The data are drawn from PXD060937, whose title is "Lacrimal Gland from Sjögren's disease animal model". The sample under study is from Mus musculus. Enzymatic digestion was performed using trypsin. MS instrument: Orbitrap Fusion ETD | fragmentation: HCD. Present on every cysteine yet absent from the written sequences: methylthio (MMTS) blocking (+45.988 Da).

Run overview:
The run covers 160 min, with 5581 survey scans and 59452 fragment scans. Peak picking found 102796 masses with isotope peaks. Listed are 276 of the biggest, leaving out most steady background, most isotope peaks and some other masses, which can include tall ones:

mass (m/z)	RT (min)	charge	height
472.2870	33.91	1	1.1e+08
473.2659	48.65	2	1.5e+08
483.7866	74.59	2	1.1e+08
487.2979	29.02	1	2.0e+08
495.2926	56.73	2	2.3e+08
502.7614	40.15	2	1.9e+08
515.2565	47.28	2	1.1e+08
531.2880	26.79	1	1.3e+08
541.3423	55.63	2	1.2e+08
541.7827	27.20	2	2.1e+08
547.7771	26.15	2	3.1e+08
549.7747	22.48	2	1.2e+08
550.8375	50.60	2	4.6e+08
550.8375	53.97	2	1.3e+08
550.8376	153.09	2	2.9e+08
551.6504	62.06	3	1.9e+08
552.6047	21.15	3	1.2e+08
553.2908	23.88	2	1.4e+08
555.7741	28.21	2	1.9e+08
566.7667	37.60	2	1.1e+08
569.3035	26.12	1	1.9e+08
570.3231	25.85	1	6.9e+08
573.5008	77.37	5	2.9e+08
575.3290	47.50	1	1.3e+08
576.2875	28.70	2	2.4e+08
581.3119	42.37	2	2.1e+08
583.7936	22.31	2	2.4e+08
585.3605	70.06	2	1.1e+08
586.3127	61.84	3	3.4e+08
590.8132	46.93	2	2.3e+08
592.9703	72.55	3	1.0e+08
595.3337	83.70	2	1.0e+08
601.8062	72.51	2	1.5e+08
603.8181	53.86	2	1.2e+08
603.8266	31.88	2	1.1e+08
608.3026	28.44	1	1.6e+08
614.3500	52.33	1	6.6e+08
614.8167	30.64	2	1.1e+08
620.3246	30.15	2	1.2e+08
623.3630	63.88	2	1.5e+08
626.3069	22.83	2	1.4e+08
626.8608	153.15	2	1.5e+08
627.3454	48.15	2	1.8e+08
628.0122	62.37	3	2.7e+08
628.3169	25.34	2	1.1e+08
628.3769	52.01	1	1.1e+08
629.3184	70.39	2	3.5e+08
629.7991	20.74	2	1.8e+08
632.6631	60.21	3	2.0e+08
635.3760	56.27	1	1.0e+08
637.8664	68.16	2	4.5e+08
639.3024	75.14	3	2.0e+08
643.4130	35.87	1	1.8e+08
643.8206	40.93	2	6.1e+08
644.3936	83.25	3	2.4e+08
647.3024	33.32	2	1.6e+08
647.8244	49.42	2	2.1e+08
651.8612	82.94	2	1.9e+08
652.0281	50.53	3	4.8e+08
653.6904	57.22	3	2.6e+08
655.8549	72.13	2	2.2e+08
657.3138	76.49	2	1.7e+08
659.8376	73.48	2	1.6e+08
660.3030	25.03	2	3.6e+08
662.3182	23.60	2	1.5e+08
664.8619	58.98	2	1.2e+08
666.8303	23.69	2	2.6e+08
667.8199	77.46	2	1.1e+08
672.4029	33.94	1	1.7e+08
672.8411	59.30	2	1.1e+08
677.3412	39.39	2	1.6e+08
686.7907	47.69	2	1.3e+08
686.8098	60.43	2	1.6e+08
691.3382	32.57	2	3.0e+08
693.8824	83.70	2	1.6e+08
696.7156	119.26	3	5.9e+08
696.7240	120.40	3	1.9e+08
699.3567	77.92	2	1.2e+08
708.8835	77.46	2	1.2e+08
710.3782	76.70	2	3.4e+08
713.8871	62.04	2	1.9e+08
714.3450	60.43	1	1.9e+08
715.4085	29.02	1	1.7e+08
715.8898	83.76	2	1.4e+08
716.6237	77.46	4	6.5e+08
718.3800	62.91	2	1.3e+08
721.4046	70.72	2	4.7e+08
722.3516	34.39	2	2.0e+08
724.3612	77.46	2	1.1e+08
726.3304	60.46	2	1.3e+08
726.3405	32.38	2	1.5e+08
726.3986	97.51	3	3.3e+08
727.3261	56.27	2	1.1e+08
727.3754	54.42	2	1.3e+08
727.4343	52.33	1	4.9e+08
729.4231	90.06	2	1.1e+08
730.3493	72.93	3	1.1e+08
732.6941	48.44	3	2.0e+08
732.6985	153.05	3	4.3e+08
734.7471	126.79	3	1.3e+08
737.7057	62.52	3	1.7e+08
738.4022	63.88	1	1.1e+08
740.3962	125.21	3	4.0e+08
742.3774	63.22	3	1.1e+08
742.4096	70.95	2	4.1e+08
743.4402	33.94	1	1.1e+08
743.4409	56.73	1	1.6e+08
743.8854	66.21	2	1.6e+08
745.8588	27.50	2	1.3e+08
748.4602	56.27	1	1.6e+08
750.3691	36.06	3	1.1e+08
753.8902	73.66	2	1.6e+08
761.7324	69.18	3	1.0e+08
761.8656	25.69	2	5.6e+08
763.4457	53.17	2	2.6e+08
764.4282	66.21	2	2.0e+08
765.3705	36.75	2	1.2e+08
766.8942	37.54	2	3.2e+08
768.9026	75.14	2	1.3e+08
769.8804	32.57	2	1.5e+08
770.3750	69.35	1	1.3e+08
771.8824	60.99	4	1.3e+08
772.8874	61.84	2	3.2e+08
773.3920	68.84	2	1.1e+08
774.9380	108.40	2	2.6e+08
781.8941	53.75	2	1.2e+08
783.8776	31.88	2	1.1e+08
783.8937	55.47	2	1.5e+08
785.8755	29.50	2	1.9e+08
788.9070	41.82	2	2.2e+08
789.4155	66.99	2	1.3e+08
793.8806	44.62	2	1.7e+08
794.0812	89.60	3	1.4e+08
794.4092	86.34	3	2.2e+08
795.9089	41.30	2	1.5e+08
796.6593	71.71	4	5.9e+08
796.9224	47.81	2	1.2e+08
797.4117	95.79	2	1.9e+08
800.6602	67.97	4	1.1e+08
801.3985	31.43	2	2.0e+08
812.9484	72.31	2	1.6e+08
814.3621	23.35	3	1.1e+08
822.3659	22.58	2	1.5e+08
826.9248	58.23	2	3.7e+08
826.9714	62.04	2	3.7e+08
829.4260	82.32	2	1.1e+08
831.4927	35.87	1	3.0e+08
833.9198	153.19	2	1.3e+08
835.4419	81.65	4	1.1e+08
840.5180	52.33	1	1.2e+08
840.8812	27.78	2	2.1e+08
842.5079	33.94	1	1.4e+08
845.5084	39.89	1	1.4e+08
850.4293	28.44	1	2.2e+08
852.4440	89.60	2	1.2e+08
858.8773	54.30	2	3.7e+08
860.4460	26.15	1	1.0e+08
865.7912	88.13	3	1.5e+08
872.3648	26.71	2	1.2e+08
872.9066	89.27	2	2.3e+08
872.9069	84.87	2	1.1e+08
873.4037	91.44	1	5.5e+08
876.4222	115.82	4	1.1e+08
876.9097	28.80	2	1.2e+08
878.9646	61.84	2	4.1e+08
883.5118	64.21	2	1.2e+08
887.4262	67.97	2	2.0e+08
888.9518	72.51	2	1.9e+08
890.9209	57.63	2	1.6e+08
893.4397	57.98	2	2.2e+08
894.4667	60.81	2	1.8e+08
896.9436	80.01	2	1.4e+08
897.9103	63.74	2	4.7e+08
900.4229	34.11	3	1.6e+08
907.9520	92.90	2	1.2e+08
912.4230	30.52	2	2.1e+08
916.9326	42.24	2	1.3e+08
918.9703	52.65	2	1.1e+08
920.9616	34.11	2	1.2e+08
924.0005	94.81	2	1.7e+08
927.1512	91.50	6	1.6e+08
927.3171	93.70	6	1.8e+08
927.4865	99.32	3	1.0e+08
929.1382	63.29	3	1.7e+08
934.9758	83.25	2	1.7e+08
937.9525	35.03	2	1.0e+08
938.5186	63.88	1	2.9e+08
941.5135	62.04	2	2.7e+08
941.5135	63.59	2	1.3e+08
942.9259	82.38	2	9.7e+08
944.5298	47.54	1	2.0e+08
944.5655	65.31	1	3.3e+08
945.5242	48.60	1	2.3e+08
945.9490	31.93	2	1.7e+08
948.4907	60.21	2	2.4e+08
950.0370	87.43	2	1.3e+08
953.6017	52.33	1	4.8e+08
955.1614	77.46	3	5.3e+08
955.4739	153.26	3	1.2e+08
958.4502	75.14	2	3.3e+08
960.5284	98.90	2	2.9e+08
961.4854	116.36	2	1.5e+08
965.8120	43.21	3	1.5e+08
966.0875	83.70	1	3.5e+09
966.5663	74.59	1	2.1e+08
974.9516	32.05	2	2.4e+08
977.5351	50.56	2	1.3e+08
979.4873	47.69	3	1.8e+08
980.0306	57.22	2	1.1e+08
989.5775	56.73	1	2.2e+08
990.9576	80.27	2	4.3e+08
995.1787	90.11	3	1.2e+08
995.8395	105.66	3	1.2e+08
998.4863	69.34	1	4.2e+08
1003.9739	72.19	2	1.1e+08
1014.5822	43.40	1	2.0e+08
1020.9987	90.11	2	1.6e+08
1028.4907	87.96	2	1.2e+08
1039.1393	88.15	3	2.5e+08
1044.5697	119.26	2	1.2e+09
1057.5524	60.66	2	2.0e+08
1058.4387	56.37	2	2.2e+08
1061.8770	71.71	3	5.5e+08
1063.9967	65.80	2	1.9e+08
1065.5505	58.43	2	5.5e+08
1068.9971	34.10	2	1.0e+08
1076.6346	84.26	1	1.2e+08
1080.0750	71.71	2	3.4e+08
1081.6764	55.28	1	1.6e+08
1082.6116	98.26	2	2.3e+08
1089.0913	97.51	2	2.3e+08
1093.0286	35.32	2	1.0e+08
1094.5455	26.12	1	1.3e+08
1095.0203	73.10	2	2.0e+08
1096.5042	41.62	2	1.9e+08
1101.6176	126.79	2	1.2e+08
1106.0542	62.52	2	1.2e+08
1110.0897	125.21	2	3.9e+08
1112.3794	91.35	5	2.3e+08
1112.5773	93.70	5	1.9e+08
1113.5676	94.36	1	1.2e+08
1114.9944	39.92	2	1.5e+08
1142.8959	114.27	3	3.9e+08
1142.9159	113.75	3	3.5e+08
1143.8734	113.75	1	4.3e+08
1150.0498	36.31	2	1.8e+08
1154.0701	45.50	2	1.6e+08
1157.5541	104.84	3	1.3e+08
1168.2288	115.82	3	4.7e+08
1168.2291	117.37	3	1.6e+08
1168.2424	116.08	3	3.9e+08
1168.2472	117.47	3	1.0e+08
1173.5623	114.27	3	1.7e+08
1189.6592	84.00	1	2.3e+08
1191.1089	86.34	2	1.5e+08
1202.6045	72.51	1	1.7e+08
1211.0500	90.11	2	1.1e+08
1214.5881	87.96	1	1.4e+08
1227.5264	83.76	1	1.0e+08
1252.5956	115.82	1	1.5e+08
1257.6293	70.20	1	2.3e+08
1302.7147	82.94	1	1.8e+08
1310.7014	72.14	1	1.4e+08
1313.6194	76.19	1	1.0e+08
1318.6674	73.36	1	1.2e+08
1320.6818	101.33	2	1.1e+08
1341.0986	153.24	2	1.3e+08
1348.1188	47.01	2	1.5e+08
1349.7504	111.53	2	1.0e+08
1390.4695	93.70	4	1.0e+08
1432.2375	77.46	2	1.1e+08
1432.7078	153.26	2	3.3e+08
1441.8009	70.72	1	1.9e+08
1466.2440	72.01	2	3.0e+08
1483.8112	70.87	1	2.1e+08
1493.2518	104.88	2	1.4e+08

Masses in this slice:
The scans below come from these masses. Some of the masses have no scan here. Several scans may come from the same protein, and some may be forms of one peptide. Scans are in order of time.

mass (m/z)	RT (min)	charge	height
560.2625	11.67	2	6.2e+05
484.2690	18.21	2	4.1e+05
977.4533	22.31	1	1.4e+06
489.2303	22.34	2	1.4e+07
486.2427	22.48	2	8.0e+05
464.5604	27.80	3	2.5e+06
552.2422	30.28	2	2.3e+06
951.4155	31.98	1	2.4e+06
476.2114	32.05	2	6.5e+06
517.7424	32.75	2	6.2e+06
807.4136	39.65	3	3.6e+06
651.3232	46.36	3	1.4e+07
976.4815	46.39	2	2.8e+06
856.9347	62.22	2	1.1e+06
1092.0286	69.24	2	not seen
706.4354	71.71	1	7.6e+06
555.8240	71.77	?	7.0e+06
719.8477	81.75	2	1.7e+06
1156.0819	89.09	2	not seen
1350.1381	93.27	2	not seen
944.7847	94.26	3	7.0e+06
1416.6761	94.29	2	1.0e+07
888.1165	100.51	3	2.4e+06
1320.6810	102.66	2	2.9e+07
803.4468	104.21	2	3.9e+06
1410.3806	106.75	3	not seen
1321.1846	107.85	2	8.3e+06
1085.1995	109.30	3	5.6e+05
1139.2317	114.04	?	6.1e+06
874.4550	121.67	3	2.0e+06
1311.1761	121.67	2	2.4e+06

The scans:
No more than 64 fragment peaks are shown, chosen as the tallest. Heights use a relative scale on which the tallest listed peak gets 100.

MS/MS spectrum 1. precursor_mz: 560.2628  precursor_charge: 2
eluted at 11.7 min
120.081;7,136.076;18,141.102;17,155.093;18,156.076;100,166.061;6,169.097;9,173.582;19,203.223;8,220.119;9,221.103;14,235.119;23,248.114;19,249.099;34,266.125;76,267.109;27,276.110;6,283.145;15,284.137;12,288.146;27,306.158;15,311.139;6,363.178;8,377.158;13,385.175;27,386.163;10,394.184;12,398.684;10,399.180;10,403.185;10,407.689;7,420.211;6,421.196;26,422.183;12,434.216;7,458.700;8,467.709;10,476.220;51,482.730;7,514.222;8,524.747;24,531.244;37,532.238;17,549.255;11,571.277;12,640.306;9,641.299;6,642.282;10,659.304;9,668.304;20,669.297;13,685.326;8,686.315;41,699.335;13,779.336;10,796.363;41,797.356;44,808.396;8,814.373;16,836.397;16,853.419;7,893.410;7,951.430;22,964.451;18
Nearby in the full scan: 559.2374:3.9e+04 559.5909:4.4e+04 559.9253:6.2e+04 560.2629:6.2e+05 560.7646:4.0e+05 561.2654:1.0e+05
Peaks accounted for:
306.16,y2
434.22,y3
549.26,y4
403.19,y6++
571.28,b5
686.32,b6
814.37,b7
531.24,y4-H2O
266.13,y4-H2O++
659.30,y5-H2O
394.18,y6-H2O++
458.70,y7-NH3++
169.10,b2-H2O
668.30,b6-H2O
796.36,b7-H2O
797.36,b7-NH3
Proposed peptide: SVQQQDQMR, probability 80%

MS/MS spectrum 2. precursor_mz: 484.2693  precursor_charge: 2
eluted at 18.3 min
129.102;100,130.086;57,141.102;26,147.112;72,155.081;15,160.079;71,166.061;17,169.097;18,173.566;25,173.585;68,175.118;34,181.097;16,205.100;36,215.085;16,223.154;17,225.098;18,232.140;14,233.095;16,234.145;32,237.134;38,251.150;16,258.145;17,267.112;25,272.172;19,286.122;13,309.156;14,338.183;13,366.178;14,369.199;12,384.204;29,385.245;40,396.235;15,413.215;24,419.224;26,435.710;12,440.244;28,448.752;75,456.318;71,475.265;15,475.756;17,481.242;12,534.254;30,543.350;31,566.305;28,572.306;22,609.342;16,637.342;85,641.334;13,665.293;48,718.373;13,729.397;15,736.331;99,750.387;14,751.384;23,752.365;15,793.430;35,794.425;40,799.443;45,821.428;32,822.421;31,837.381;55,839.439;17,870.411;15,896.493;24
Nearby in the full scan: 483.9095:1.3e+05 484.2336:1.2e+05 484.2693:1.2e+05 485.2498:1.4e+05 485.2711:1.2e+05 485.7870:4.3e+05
Peaks accounted for:
147.11,y1
234.15,y2
572.31,y6
799.44,y8
896.49,y9
448.75,y9++
169.10,b2
396.24,b4
637.34,b7
821.43,b9
129.10,y1-H2O
130.09,y1-NH3
141.10,a2
609.34,a7
793.43,a9
475.27,precursor-H2O++
475.76,precursor-NH3++
566.31,PARPSG internal
Proposed peptide: APARPSGPSK, probability 99%

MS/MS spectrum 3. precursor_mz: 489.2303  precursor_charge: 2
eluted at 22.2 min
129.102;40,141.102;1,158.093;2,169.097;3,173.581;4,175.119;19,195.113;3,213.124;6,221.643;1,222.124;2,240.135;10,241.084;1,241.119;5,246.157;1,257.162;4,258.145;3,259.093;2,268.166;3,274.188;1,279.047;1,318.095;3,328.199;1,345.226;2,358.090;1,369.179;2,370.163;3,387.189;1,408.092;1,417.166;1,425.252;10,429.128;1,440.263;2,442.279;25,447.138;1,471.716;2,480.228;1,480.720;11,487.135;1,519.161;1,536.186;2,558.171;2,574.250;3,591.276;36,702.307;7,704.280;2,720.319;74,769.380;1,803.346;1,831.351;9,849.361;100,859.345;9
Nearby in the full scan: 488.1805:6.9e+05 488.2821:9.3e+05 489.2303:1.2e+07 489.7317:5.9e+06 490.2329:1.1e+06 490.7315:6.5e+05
Peaks accounted for:
175.12,y1
274.19,y2
345.23,y3
442.28,y4
221.64,y4++
591.28,y5
720.32,y6
849.36,y7
258.15,b2
387.19,b3
536.19,b4
704.28,b6
803.35,b7
158.09,y1-NH3
257.16,y2-NH3
328.20,y3-NH3
425.25,y4-NH3
574.25,y5-NH3
702.31,y6-H2O
831.35,y7-H2O
240.14,b2-H2O
241.12,b2-NH3
369.18,b3-H2O
370.16,b3-NH3
519.16,b4-NH3
480.23,precursor-H2O++
480.72,precursor-NH3++
141.10,PA-CO internal
169.10,PA internal
241.08,EE-H2O internal
259.09,EE internal
268.17,PAV internal
279.05,EC internal
318.10,CPA internal
408.09,EEC internal
417.17,CPAV internal
447.14,ECPA internal
Proposed peptide: KEECPAVR, probability 99%

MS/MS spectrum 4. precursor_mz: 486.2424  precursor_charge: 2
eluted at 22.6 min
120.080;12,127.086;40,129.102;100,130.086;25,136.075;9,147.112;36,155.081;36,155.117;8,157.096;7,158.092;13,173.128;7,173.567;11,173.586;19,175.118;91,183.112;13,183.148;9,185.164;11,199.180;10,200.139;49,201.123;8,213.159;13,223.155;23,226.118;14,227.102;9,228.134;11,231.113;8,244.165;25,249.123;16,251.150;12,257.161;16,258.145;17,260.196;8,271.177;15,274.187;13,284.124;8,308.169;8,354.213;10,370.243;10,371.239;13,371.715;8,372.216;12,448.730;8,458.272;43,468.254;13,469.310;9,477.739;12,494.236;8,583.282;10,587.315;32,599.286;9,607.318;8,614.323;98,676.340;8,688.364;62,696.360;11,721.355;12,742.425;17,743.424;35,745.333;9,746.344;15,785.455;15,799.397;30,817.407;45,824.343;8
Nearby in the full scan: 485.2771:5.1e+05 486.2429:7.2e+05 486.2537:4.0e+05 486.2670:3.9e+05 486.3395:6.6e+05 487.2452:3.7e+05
Peaks accounted for:
175.12,y1
274.19,y2
371.24,y3
458.27,y4
587.32,y5
688.36,y6
817.41,y7
155.08,b2
284.12,b3
158.09,y1-NH3
257.16,y2-NH3
354.21,y3-NH3
799.40,y7-H2O
448.73,y8-H2O++
127.09,a2
Proposed peptide: GPETESPVR, probability 99%

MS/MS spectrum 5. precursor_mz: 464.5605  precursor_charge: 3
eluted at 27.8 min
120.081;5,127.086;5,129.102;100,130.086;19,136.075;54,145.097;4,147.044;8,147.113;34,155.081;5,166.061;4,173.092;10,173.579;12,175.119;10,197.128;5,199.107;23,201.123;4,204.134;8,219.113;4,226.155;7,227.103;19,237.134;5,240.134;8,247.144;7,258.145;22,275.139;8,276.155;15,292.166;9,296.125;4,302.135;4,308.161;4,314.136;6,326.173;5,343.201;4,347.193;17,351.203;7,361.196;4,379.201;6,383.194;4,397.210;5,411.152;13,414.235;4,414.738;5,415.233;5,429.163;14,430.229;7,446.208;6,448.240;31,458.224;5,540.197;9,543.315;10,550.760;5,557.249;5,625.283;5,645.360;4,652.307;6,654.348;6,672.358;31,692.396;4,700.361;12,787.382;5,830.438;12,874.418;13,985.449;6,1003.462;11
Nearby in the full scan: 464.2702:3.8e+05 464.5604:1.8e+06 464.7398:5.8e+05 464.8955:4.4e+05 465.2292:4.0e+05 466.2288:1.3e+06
Peaks accounted for:
147.11,y1
276.16,y2
347.19,y3
430.23,y4
543.32,y5
672.36,y6
787.38,y7
874.42,y8
1003.46,y9
550.76,y10++
292.17,b2
129.10,y1-H2O
130.09,y1-NH3
258.15,y2-H2O
654.35,y6-H2O
985.45,y9-H2O
275.14,b2-NH3
296.13,PES-H2O internal
308.16,ELT(-h2o)-H2O internal
314.14,PES internal
326.17,ELT(-h2o) internal
397.21,ELT(-h2o)A internal
429.16,PESD internal
136.08,Imm-Y
Proposed peptide: YKPESDELT(-h2o)AEK, probability 55%; alternatively YKPESDE(-h2o)LTAEK, probability 25%
Localization is not certain.

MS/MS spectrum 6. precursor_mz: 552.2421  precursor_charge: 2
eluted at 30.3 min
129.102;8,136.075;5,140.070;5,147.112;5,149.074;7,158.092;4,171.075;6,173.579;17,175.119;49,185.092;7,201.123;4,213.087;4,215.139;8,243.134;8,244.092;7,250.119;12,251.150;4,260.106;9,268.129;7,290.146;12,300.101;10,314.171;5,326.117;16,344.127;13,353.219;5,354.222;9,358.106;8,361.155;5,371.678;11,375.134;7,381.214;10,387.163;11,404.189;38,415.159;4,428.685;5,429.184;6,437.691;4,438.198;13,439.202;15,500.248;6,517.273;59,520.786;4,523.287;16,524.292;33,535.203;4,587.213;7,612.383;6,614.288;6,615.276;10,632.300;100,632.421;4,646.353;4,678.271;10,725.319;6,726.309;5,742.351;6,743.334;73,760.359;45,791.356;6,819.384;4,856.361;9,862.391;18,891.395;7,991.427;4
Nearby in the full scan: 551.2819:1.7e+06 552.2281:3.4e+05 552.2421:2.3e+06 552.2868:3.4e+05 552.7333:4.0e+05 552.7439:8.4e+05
Peaks accounted for:
175.12,y1
290.15,y2
404.19,y3
517.27,y4
632.30,y5
760.36,y6
891.40,y7
213.09,b2
344.13,b3
587.21,b5
158.09,y1-NH3
387.16,y3-NH3
500.25,y4-NH3
614.29,y5-H2O
615.28,y5-NH3
742.35,y6-H2O
743.33,y6-NH3
371.68,y6-H2O++
437.69,y7-NH3++
326.12,b3-H2O
185.09,a2
244.09,QD internal
260.11,MQ internal
361.16,TMQ internal
375.13,MQD internal
Proposed peptide: (pyro)-QTMQDLNDR, probability 99%

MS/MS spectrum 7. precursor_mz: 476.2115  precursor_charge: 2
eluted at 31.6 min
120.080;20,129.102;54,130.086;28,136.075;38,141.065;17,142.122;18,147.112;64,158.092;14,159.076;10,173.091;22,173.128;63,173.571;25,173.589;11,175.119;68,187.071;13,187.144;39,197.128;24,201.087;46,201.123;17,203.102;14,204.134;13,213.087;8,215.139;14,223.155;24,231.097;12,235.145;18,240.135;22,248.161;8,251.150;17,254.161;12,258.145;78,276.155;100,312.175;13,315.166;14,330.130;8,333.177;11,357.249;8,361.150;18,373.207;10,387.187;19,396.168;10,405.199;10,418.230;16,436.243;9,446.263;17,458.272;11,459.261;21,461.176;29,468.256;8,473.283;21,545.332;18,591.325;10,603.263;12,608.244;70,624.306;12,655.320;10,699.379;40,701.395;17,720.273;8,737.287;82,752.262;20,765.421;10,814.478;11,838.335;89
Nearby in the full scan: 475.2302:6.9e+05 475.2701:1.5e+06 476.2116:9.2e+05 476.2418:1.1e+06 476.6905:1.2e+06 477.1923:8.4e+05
Peaks accounted for:
175.12,y1
312.18,y2
461.18,y3
608.24,y4
737.29,y5
838.34,y6
215.14,b2
158.09,y1-NH3
197.13,b2-H2O
187.14,a2
120.08,Imm-F
Proposed peptide: ITEFCHR, probability 99%

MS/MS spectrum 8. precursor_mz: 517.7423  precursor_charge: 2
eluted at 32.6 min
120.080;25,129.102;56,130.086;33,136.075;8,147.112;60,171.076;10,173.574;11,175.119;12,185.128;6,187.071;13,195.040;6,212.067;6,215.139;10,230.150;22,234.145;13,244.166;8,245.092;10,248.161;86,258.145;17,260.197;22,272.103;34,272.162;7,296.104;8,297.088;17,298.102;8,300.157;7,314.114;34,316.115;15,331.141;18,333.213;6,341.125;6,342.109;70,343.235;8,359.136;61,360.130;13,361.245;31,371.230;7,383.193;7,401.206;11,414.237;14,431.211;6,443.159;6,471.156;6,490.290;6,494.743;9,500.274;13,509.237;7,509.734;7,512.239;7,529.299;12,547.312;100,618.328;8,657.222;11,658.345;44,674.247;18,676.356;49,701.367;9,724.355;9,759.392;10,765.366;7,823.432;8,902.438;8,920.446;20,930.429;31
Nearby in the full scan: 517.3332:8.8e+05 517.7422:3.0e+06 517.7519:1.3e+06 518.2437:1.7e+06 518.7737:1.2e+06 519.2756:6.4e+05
Peaks accounted for:
147.11,y1
248.16,y2
361.25,y3
490.29,y4
547.31,y5
676.36,y6
823.43,y7
920.45,y8
212.07,b2
359.14,b3
674.25,b6
129.10,y1-H2O
130.09,y1-NH3
230.15,y2-H2O
343.24,y3-H2O
529.30,y5-H2O
658.35,y6-H2O
902.44,y8-H2O
195.04,b2-NH3
341.13,b3-H2O
342.11,b3-NH3
471.16,b4-NH3
657.22,b6-NH3
331.14,a3
509.24,precursor-NH3++
187.07,EG internal
215.14,IT internal
245.09,N(-nh3)F internal
300.16,GEI internal
316.12,EGE internal
401.21,GEIT internal
120.08,Imm-F
509.73,precursor-NH3++ iso1
Proposed peptide: NN(-nh3)FEGEITK, probability 40%; alternatively N(-nh3)NFEGEITK, probability 35%
Localization is not certain.

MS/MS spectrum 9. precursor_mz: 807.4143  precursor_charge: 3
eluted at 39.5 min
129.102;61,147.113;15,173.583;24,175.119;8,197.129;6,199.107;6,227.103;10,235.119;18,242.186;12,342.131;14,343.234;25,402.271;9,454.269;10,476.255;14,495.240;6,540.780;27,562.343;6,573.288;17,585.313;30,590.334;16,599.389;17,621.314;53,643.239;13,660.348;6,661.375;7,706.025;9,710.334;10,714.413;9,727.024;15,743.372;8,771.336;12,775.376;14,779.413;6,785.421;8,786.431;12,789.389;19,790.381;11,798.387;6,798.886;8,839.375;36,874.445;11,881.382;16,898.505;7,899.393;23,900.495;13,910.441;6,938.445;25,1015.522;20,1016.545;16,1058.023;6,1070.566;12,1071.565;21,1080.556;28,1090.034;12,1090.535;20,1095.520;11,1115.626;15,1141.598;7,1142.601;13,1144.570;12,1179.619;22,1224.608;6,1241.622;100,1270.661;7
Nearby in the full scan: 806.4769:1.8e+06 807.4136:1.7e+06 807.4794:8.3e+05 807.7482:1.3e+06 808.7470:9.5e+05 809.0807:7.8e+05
Peaks accounted for:
147.11,y1
343.23,y3
599.39,y5
714.41,y6
900.50,y7
1015.52,y8
1144.57,y9
1241.62,y10
621.31,y10++
1090.03,y18++
727.02,y18+++
242.19,b2
476.26,b8++
1080.56,b9
540.78,b9++
1179.62,b10
129.10,y1-H2O
454.27,y4-NH3
1115.63,b10-CH4SO
342.13,PED internal
495.24,PHLM(ox) internal
643.24,PEDWD internal
710.33,PHLM(ox)SQ internal
771.34,PEDWDK internal
1090.54,y18++ iso1
Proposed peptide: IKPHLM(ox)SQEVPEDWDKQPVK, probability 99%

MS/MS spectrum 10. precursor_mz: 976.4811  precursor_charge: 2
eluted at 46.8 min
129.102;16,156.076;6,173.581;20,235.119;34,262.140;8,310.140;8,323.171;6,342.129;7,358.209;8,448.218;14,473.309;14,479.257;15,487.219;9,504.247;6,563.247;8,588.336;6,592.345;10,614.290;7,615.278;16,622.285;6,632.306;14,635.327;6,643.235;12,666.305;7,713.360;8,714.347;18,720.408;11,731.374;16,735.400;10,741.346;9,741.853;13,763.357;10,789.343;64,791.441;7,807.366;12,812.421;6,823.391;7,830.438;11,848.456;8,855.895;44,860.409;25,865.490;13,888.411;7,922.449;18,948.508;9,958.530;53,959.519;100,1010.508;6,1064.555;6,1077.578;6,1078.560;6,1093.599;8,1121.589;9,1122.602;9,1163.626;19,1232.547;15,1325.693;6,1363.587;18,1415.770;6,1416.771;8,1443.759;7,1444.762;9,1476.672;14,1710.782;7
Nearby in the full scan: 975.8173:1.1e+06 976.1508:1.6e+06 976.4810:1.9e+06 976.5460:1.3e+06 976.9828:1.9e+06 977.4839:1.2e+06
Peaks accounted for:
262.14,y2
448.22,y3
563.25,y4
789.34,y6
888.41,y7
1232.55,y10
1363.59,y11
1476.67,y12
807.37,y13++
1710.78,y14
855.90,y14++
1064.56,b9
1163.63,b10
129.10,y1-H2O
342.13,PED internal
643.24,PEDWD internal
Proposed peptide: IKPHLMSQEVPEDWDK, probability 99%

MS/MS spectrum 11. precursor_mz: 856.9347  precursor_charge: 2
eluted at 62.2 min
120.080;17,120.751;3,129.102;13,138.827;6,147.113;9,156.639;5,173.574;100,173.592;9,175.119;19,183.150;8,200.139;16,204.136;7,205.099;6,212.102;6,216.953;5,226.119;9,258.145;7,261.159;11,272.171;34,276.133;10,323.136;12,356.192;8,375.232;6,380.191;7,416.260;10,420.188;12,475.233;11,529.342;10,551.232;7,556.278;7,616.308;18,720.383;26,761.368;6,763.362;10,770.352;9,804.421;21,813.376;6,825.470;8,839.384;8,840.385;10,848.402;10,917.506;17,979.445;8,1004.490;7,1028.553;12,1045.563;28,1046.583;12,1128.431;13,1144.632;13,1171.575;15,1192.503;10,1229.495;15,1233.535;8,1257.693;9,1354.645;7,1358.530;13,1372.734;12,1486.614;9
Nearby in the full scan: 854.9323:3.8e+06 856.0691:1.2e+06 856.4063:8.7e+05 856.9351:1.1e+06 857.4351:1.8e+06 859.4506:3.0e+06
Peaks accounted for:
175.12,y1
375.23,y3
804.42,y7
917.51,y8
1045.56,y9
1144.63,y10
1372.73,y12
323.14,b3-H2O
420.19,b4-H2O
551.23,b5-H2O
Proposed peptide: EPNPMVQLSVQDVTR, probability 99%
Likely interfering peptide: NIQETCMSQTGWNR, 2+, precursor 857.36. Ions: b3 356.19, y6 761.37, y7 848.40, y8 979.45, y9 1128.43, y11 1358.53

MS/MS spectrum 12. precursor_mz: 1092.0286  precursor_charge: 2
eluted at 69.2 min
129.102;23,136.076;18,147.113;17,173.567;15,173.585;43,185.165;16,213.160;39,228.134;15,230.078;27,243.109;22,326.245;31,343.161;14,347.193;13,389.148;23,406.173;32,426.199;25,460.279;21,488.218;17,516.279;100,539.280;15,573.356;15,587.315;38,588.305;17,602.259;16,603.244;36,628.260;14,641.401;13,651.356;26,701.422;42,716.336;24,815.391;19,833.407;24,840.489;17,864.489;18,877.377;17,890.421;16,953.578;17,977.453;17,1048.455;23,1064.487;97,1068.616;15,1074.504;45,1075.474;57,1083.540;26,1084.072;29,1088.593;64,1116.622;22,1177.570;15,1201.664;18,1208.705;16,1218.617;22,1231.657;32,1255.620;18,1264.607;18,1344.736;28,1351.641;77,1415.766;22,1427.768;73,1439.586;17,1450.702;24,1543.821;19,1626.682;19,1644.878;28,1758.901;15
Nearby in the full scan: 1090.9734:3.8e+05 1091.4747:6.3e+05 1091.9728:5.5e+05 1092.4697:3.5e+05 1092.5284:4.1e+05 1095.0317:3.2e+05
Peaks accounted for:
147.11,y1
516.28,y5
587.32,y6
890.42,y9
977.45,y10
1064.49,y11
1177.57,y12
1264.61,y13
1351.64,y14
1450.70,y15
243.11,b2
406.17,b3
129.10,y1-H2O
389.15,b3-NH3
488.22,b4-NH3
602.26,b5-H2O
603.24,b5-NH3
815.39,b7-NH3
136.08,Imm-Y
Proposed peptide: QNYVDLVSSLSSSSEAPSQGK, probability 99%

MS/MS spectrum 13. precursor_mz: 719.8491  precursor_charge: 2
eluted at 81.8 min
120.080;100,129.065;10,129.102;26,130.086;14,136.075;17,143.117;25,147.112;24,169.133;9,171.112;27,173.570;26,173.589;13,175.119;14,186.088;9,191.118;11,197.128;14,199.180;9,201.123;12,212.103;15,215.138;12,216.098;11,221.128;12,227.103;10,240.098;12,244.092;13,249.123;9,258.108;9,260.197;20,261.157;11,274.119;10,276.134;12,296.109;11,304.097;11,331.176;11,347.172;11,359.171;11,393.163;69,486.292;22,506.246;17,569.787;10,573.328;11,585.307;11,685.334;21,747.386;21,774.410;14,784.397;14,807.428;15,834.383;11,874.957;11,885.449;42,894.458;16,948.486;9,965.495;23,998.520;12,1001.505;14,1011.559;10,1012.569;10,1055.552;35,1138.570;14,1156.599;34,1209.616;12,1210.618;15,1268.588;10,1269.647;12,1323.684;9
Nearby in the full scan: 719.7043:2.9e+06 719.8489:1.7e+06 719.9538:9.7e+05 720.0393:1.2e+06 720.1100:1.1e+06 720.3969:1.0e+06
Peaks accounted for:
147.11,y1
296.11,y2
393.16,y3
506.25,y4
747.39,y7
894.46,y8
965.50,y9
1268.59,y12
171.11,b2
129.10,y1-H2O
130.09,y1-NH3
143.12,a2
244.09,ADG internal
276.13,AFG internal
304.10,DGM internal
347.17,AFGA internal
120.08,Imm-F
Proposed peptide: VADGMAFGALLPCK, probability 99%
Likely interfering peptide: AGTFQAFEQFGQQLLAHGHYASPEIK, 4+, precursor 719.61. Ions: b2 129.07, y2 260.20, y4 486.29, y7 807.43, y9 1001.51, y10 1138.57

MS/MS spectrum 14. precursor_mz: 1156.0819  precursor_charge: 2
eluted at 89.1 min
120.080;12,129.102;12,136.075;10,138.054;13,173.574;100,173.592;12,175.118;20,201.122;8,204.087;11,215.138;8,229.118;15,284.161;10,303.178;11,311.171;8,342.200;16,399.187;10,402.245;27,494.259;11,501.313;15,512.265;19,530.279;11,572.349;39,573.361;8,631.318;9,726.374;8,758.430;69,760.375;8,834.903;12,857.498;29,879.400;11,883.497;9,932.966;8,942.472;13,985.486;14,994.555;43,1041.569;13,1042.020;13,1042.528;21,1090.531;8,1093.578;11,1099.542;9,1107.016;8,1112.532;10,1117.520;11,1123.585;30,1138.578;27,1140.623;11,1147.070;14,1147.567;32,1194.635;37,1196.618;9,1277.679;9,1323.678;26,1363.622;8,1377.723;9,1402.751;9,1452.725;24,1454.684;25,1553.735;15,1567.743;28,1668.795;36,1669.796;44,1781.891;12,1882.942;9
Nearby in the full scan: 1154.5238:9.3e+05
Peaks accounted for:
175.12,y1
303.18,y2
402.25,y3
501.31,y4
572.35,y5
758.43,y6
857.50,y7
994.56,y8
1123.59,y9
1194.64,y10
1323.68,y11
1452.73,y12
1567.74,y13
1668.80,y14
834.90,y14++
1781.89,y15
1882.94,y16
985.49,y17++
1042.02,y18++
1099.54,y19++
229.12,b2
342.20,b3
530.28,b5
1117.52,b10
1454.68,b13
1553.74,b14
932.97,y16-H2O++
1090.53,y19-H2O++
512.27,b5-H2O
201.12,a2
1147.07,precursor-H2O++
1147.57,precursor-NH3++
215.14,TL internal
1042.53,y18++ iso1
1669.80,y14 iso1
Proposed peptide: LDLSTLTDEEAEHVWAVVQR, probability 99%

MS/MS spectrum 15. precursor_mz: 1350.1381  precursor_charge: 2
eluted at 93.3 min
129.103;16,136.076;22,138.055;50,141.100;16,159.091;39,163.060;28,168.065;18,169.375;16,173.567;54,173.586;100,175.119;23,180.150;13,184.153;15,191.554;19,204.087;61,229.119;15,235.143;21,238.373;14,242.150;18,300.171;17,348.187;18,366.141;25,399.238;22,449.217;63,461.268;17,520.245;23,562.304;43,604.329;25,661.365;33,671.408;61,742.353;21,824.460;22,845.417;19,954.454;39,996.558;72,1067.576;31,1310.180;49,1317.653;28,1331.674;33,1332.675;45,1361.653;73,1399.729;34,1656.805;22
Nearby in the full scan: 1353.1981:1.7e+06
Peaks accounted for:
348.19,y3
461.27,y4
671.41,y6
1361.65,y12
449.22,b3
562.30,b4
661.37,b5
129.10,y1-H2O
235.14,a2
399.24,VWL internal
136.08,Imm-Y
159.09,Imm-W
Proposed peptide: YVWLVYEQEQPLSCDEPILSNK, probability 90%

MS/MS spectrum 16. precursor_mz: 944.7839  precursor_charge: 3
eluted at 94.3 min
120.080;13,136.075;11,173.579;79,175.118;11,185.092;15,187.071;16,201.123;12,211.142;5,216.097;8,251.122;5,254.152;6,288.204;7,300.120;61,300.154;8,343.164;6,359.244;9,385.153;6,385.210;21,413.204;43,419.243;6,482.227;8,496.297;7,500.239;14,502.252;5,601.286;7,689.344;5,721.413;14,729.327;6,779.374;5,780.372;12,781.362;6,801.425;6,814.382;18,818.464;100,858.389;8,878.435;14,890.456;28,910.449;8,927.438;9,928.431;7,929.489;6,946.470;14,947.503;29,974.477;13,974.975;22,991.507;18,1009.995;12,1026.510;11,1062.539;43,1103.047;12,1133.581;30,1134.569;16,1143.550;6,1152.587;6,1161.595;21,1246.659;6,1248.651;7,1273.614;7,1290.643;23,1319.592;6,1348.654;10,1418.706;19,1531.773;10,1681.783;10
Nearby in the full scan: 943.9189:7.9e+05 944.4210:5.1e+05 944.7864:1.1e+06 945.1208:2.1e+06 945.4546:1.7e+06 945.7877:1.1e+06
Peaks accounted for:
175.12,y1
288.20,y2
359.24,y3
496.30,y4
721.41,y6
818.46,y7
947.50,y8
1062.54,y9
1161.60,y10
1290.64,y11
1418.71,y12
1531.77,y13
974.48,y17++
1010.00,y18++
1103.05,y19++
185.09,b2
300.12,b3
413.20,b4
500.24,b5
814.38,b7
1152.59,b11
801.43,y7-NH3
929.49,y8-H2O
1273.61,y11-NH3
482.23,b5-H2O
1134.57,b11-H2O
385.21,a4
187.07,AD internal
201.12,IS internal
216.10,SQ internal
300.15,ADI internal
601.29,PLCLQ internal
974.98,y17++ iso1
Proposed peptide: (ac)-AADISQWAGPLCLQEVDEPPQHALR, probability 99%

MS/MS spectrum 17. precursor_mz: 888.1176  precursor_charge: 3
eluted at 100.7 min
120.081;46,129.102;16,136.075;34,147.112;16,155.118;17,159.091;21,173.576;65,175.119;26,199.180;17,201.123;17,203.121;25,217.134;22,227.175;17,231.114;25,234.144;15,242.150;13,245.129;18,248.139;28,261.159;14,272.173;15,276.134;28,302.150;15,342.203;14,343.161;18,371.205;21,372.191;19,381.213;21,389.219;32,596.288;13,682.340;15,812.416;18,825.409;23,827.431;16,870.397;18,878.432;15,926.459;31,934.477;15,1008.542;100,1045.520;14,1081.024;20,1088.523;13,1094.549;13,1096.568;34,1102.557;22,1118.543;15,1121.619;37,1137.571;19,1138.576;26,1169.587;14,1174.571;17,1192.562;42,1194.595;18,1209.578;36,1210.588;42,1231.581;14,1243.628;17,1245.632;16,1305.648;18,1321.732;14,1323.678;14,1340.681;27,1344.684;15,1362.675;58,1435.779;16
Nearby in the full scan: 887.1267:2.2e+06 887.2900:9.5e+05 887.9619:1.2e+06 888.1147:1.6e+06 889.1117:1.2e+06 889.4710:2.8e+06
Peaks accounted for:
147.11,y1
234.14,y2
381.21,y3
825.41,y8
926.46,y9
1096.57,y11
1243.63,y12
1340.68,y13
934.48,y18++
1081.02,y21++
1137.57,y22++
276.13,b2
389.22,b3
1094.55,b10
1209.58,b11
129.10,y1-H2O
371.21,b3-H2O
372.19,b3-NH3
1192.56,b11-NH3
1305.65,b12-NH3
248.14,a2
302.15,PFG internal
120.08,Imm-F
1210.59,b11 iso1
Proposed peptide: QFLLAAEAIDDIPFGITSNSGVFSK with a sodium ion in place of a proton (+21.982 Da) (unlocalised), probability 90%

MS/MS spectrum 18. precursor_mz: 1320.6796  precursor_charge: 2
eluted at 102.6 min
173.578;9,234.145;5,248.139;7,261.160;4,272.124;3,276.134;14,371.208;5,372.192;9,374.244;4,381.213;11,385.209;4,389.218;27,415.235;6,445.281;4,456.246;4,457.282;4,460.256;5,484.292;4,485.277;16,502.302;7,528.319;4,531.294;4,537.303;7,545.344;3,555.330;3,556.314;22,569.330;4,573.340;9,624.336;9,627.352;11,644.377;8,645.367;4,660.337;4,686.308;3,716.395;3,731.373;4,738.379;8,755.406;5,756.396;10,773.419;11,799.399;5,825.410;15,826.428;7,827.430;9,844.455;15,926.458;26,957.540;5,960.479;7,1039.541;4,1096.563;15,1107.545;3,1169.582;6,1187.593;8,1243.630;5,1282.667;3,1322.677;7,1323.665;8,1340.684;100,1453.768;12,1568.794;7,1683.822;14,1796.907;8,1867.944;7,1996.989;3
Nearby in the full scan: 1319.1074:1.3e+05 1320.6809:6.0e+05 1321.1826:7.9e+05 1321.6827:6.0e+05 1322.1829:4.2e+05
Against scan 17, this peptide measures about 21.99 Da lighter. Recurring here: scan 17's b3, y2, y3, y8, y9, y11, y12 and y13. Moved by the same mass: scan 17's b11 to 1187.59.
Peaks accounted for:
234.15,y2
381.21,y3
537.30,y5
624.34,y6
738.38,y7
825.41,y8
926.46,y9
1039.54,y10
1096.56,y11
1243.63,y12
1340.68,y13
1453.77,y14
1568.79,y15
1683.82,y16
1796.91,y17
1867.94,y18
1996.99,y19
276.13,b2
389.22,b3
502.30,b4
573.34,b5
644.38,b6
773.42,b7
844.46,b8
957.54,b9
1187.59,b11
1322.68,y13-H2O
1323.67,y13-NH3
371.21,b3-H2O
372.19,b3-NH3
484.29,b4-H2O
485.28,b4-NH3
555.33,b5-H2O
556.31,b5-NH3
627.35,b6-NH3
755.41,b7-H2O
756.40,b7-NH3
827.43,b8-NH3
1169.58,b11-H2O
1282.67,b12-H2O
248.14,a2
545.34,a5
261.16,FL internal
272.12,AAE internal
374.24,FLL internal
385.21,LAAE internal
415.24,IPFG internal
445.28,FLLA internal
Proposed peptide: QFLLAAEAIDDIPFGITSNSGVFSK, probability 99%

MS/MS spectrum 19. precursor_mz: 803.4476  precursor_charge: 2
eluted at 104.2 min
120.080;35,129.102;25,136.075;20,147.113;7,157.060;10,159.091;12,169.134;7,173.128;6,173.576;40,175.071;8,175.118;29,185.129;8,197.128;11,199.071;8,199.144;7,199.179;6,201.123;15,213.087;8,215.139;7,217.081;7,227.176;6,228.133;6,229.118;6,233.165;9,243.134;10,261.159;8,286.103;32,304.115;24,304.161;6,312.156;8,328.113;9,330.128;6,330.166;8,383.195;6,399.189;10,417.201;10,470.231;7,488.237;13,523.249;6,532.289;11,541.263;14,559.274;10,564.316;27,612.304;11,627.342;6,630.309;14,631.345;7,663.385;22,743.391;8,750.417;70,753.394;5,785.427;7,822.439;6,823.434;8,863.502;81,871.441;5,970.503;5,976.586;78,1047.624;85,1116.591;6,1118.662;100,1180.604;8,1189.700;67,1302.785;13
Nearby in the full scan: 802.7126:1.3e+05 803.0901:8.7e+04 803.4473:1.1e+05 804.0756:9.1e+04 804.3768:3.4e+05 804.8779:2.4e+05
Peaks accounted for:
175.12,y1
304.16,y2
564.32,y4
663.39,y5
750.42,y6
863.50,y7
976.59,y8
1047.62,y9
1118.66,y10
1189.70,y11
1302.79,y12
175.07,b2
304.12,b3
417.20,b4
488.24,b5
559.27,b6
630.31,b7
743.39,b8
157.06,b2-H2O
286.10,b3-H2O
399.19,b4-H2O
470.23,b5-H2O
541.26,b6-H2O
612.30,b7-H2O
173.13,LS-CO internal
185.13,LA internal
199.07,SE-H2O internal
199.18,LL-CO internal
201.12,LS internal
215.14,EL-CO internal
217.08,SE internal
227.18,LL internal
233.17,FL-CO internal
243.13,EL internal
261.16,FL internal
312.16,SEL-H2O internal
330.17,SEL internal
120.08,Imm-F
Proposed peptide: SSELAAALLSVFLER, probability 99%

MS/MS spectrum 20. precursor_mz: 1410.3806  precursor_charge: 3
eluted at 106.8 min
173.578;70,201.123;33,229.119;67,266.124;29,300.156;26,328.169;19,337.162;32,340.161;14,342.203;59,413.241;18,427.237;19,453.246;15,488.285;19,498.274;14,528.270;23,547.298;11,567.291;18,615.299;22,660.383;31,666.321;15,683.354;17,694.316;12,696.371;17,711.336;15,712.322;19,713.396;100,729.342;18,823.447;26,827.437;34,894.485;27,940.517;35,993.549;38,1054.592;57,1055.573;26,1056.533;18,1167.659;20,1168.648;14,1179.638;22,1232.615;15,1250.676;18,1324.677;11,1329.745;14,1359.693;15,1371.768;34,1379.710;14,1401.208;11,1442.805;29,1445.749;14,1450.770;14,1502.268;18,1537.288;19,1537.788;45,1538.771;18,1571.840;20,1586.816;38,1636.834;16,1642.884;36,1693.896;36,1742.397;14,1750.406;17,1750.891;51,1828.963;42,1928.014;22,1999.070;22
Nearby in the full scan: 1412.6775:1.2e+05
Peaks accounted for:
488.29,y4
713.40,y6
827.44,y7
940.52,y8
1168.65,y10
1693.90,y15
1359.69,y25++
1537.29,y29++
1586.82,y30++
1750.41,y33++
229.12,b2
342.20,b3
413.24,b4
528.27,b5
615.30,b6
729.34,b7
696.37,y6-NH3
711.34,b7-H2O
712.32,b7-NH3
201.12,a2
300.16,IAD internal
328.17,PMV internal
340.16,NPQ internal
427.24,PMVV internal
453.25,LNPQ internal
498.27,PMVVA internal
567.29,PQNIN internal
1537.79,y29++ iso1
Proposed peptide: DLIADSNPMVVANAVAALSEISESHPNSNLLDLNPQNINK via the M+1 peak, probability 85%

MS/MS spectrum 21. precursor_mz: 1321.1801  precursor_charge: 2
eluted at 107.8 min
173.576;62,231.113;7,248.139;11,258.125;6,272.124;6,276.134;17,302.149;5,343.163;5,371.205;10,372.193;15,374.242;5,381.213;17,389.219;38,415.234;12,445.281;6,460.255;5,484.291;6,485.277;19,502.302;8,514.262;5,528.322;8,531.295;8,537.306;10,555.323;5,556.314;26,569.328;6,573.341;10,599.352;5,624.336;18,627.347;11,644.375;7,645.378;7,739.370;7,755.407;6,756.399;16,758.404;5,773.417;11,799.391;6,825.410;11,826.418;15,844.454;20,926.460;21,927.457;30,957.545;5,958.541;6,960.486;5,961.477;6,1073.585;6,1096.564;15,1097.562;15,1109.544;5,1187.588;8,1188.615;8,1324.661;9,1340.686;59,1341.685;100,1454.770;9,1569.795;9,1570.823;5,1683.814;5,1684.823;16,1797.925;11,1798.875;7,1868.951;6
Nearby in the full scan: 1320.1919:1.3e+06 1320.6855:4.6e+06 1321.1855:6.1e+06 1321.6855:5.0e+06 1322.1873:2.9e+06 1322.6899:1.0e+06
Peaks accounted for:
381.21,y3
537.31,y5
624.34,y6
739.37,y7
927.46,y9
1097.56,y11
1341.69,y13
1454.77,y14
1569.80,y15
1684.82,y16
1797.93,y17
1868.95,y18
276.13,b2
389.22,b3
502.30,b4
573.34,b5
644.38,b6
773.42,b7
844.45,b8
957.55,b9
1187.59,b11
1324.66,y13-NH3
926.46,y18-NH3++
258.13,b2-H2O
371.21,b3-H2O
372.19,b3-NH3
484.29,b4-H2O
485.28,b4-NH3
555.32,b5-H2O
556.31,b5-NH3
627.35,b6-NH3
755.41,b7-H2O
756.40,b7-NH3
248.14,a2
272.12,AAE internal
302.15,PFG internal
343.16,AAEA internal
374.24,FLL internal
415.23,IPFG internal
445.28,FLLA internal
958.54,b9 iso1
Proposed peptide: QFLLAAEAIDDIPFGITSN(deam)SGVFSK, probability 50%; alternatively QFLLAAEAIDDIPFGITSNSGVFSK via the M+1 peak, probability 5%
The extra dalton could be deamidation or an isotope peak.

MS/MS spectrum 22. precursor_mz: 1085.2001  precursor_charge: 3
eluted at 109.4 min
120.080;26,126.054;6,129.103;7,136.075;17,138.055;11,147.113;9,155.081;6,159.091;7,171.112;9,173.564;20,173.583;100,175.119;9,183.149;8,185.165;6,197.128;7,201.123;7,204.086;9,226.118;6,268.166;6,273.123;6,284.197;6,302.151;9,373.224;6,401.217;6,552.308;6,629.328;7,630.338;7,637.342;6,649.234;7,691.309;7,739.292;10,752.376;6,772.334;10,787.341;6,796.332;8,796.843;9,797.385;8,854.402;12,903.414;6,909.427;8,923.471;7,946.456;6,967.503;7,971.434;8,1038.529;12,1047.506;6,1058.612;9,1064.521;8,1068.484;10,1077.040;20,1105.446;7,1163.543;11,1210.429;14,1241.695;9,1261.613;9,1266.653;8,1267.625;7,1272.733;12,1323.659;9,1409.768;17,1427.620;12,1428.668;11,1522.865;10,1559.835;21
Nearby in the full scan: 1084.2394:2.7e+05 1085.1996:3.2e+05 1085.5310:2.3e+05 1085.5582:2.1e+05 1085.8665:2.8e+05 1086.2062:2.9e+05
Peaks accounted for:
147.11,y1
552.31,y4
797.39,y6
854.40,y7
967.50,y8
1038.53,y9
1266.65,y11
1323.66,y12
273.12,b3
1210.43,b11
739.29,b14++
129.10,y1-H2O
136.08,Imm-Y
Proposed peptide: SANYCHTSQGDPIGLILLGEVALGNMYELK via the M+1 peak, probability 90%

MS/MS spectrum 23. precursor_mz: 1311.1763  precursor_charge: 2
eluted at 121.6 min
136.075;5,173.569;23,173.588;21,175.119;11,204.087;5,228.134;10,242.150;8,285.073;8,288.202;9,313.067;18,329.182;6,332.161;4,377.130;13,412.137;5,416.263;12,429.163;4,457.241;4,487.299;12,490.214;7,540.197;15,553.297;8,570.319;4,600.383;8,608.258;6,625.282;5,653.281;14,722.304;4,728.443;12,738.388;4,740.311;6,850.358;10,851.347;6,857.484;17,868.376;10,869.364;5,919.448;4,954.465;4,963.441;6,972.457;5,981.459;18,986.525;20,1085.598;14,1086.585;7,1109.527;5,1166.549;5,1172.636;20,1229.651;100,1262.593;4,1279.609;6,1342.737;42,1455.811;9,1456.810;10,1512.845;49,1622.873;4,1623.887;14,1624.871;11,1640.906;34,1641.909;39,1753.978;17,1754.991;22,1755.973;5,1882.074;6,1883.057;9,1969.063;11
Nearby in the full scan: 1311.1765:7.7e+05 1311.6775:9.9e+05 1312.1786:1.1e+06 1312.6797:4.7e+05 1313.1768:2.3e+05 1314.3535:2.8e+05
Peaks accounted for:
175.12,y1
288.20,y2
416.26,y3
487.30,y4
600.38,y5
728.44,y6
857.48,y7
986.53,y8
1085.60,y9
1172.64,y10
1229.65,y11
1342.74,y12
1455.81,y13
1512.85,y14
1640.91,y15
1753.98,y16
1882.07,y17
1969.06,y18
313.07,b2
412.14,b3
540.20,b4
653.28,b5
740.31,b6
868.38,b7
981.46,b8
1109.53,b9
1166.55,b10
1279.61,b11
1622.87,y15-H2O
1623.89,y15-NH3
722.30,b6-H2O
850.36,b7-H2O
851.35,b7-NH3
963.44,b8-H2O
1262.59,b11-NH3
285.07,a2
625.28,a5
228.13,VQ internal
242.15,QL internal
329.18,QLS internal
377.13,CVQ internal
457.24,QLSQ internal
490.21,CVQL internal
136.08,Imm-Y
1456.81,y13 iso1
1641.91,y15 iso1
1754.99,y16 iso1
Proposed peptide: YCVQLSQIQGLIGSVEEQLAQLR, probability 99%

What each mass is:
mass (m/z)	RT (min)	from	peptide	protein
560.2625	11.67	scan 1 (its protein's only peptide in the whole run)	SVQQQDQMR (uncertain)	Dpp6, if the peptide is right (rests on one peptide)
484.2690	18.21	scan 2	APARPSGPSK	Arcn1
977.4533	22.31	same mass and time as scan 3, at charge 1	KEECPAVR	P4hb
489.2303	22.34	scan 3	KEECPAVR	P4hb
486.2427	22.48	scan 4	GPETESPVR	Fkbp11
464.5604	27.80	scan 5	YKPESDELT(-h2o)AEK (uncertain)	P4hb, if the peptide is right
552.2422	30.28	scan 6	(pyro)-QTMQDLNDR	Krt24 (or a close relative), a contaminant
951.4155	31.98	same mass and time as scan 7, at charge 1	ITEFCHR	P4hb
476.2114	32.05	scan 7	ITEFCHR	P4hb
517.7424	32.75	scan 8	NN(-nh3)FEGEITK (only a guess)	P4hb, if the peptide is right
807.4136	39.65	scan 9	IKPHLM(ox)SQEVPEDWDKQPVK	P4hb
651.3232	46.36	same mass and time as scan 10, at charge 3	IKPHLMSQEVPEDWDK	P4hb
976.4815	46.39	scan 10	IKPHLMSQEVPEDWDK	P4hb
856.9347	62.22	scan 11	EPNPMVQLSVQDVTR	Esyt1
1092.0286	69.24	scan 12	QNYVDLVSSLSSSSEAPSQGK	Eci2
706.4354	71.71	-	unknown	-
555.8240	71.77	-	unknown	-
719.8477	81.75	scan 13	VADGMAFGALLPCK	Parp1
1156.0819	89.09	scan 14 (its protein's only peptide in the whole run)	LDLSTLTDEEAEHVWAVVQR	Mlph (rests on one peptide)
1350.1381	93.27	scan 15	YVWLVYEQEQPLSCDEPILSNK	Pebp1
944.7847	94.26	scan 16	(ac)-AADISQWAGPLCLQEVDEPPQHALR	Pebp1
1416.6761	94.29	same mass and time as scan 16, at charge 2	(ac)-AADISQWAGPLCLQEVDEPPQHALR	Pebp1
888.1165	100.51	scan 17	QFLLAAEAIDDIPFGITSNSGVFSK and a sodium ion in place of a proton (+21.982 Da), position not fixed by the fragments	P4hb
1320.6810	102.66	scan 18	QFLLAAEAIDDIPFGITSNSGVFSK	P4hb
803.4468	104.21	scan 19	SSELAAALLSVFLER	Esyt1
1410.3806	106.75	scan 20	DLIADSNPMVVANAVAALSEISESHPNSNLLDLNPQNINK via the M+1 peak	Ap2b1
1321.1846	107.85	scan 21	QFLLAAEAIDDIPFGITSN(deam)SGVFSK (only a guess)	P4hb, if the peptide is right
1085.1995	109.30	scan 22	SANYCHTSQGDPIGLILLGEVALGNMYELK via the M+1 peak	Parp1
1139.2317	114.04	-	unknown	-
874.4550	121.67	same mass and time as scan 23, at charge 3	YCVQLSQIQGLIGSVEEQLAQLR	Krt17 (or a close relative), a contaminant
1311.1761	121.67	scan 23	YCVQLSQIQGLIGSVEEQLAQLR	Krt17 (or a close relative), a contaminant

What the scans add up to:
- Scans 3, 7, 9, 10, 17 and 18: 5 peptides of Protein disulfide-isomerase (P4hb, P09103). These scans cover residues 173-197, 311-318, 341-347 and 353-372 of its 509 residues. Scans 5, 8 and 21 may belong here too.
- Scans 11 and 19: 2 peptides of Extended synaptotagmin-1 (Esyt1, Q3U7R1). These scans cover residues 488-502 and 779-793 of its 1092 residues.
- Scans 13 and 22: 2 peptides of Poly [ADP-ribose] polymerase (Parp1, Q921K2). These scans cover residues 284-297 and 904-933 of its 1014 residues.
- Scans 15 and 16: 2 peptides of Phosphatidylethanolamine-binding protein 1 (Pebp1, P70296). These scans cover residues 2-26 and 120-141 of its 187 residues.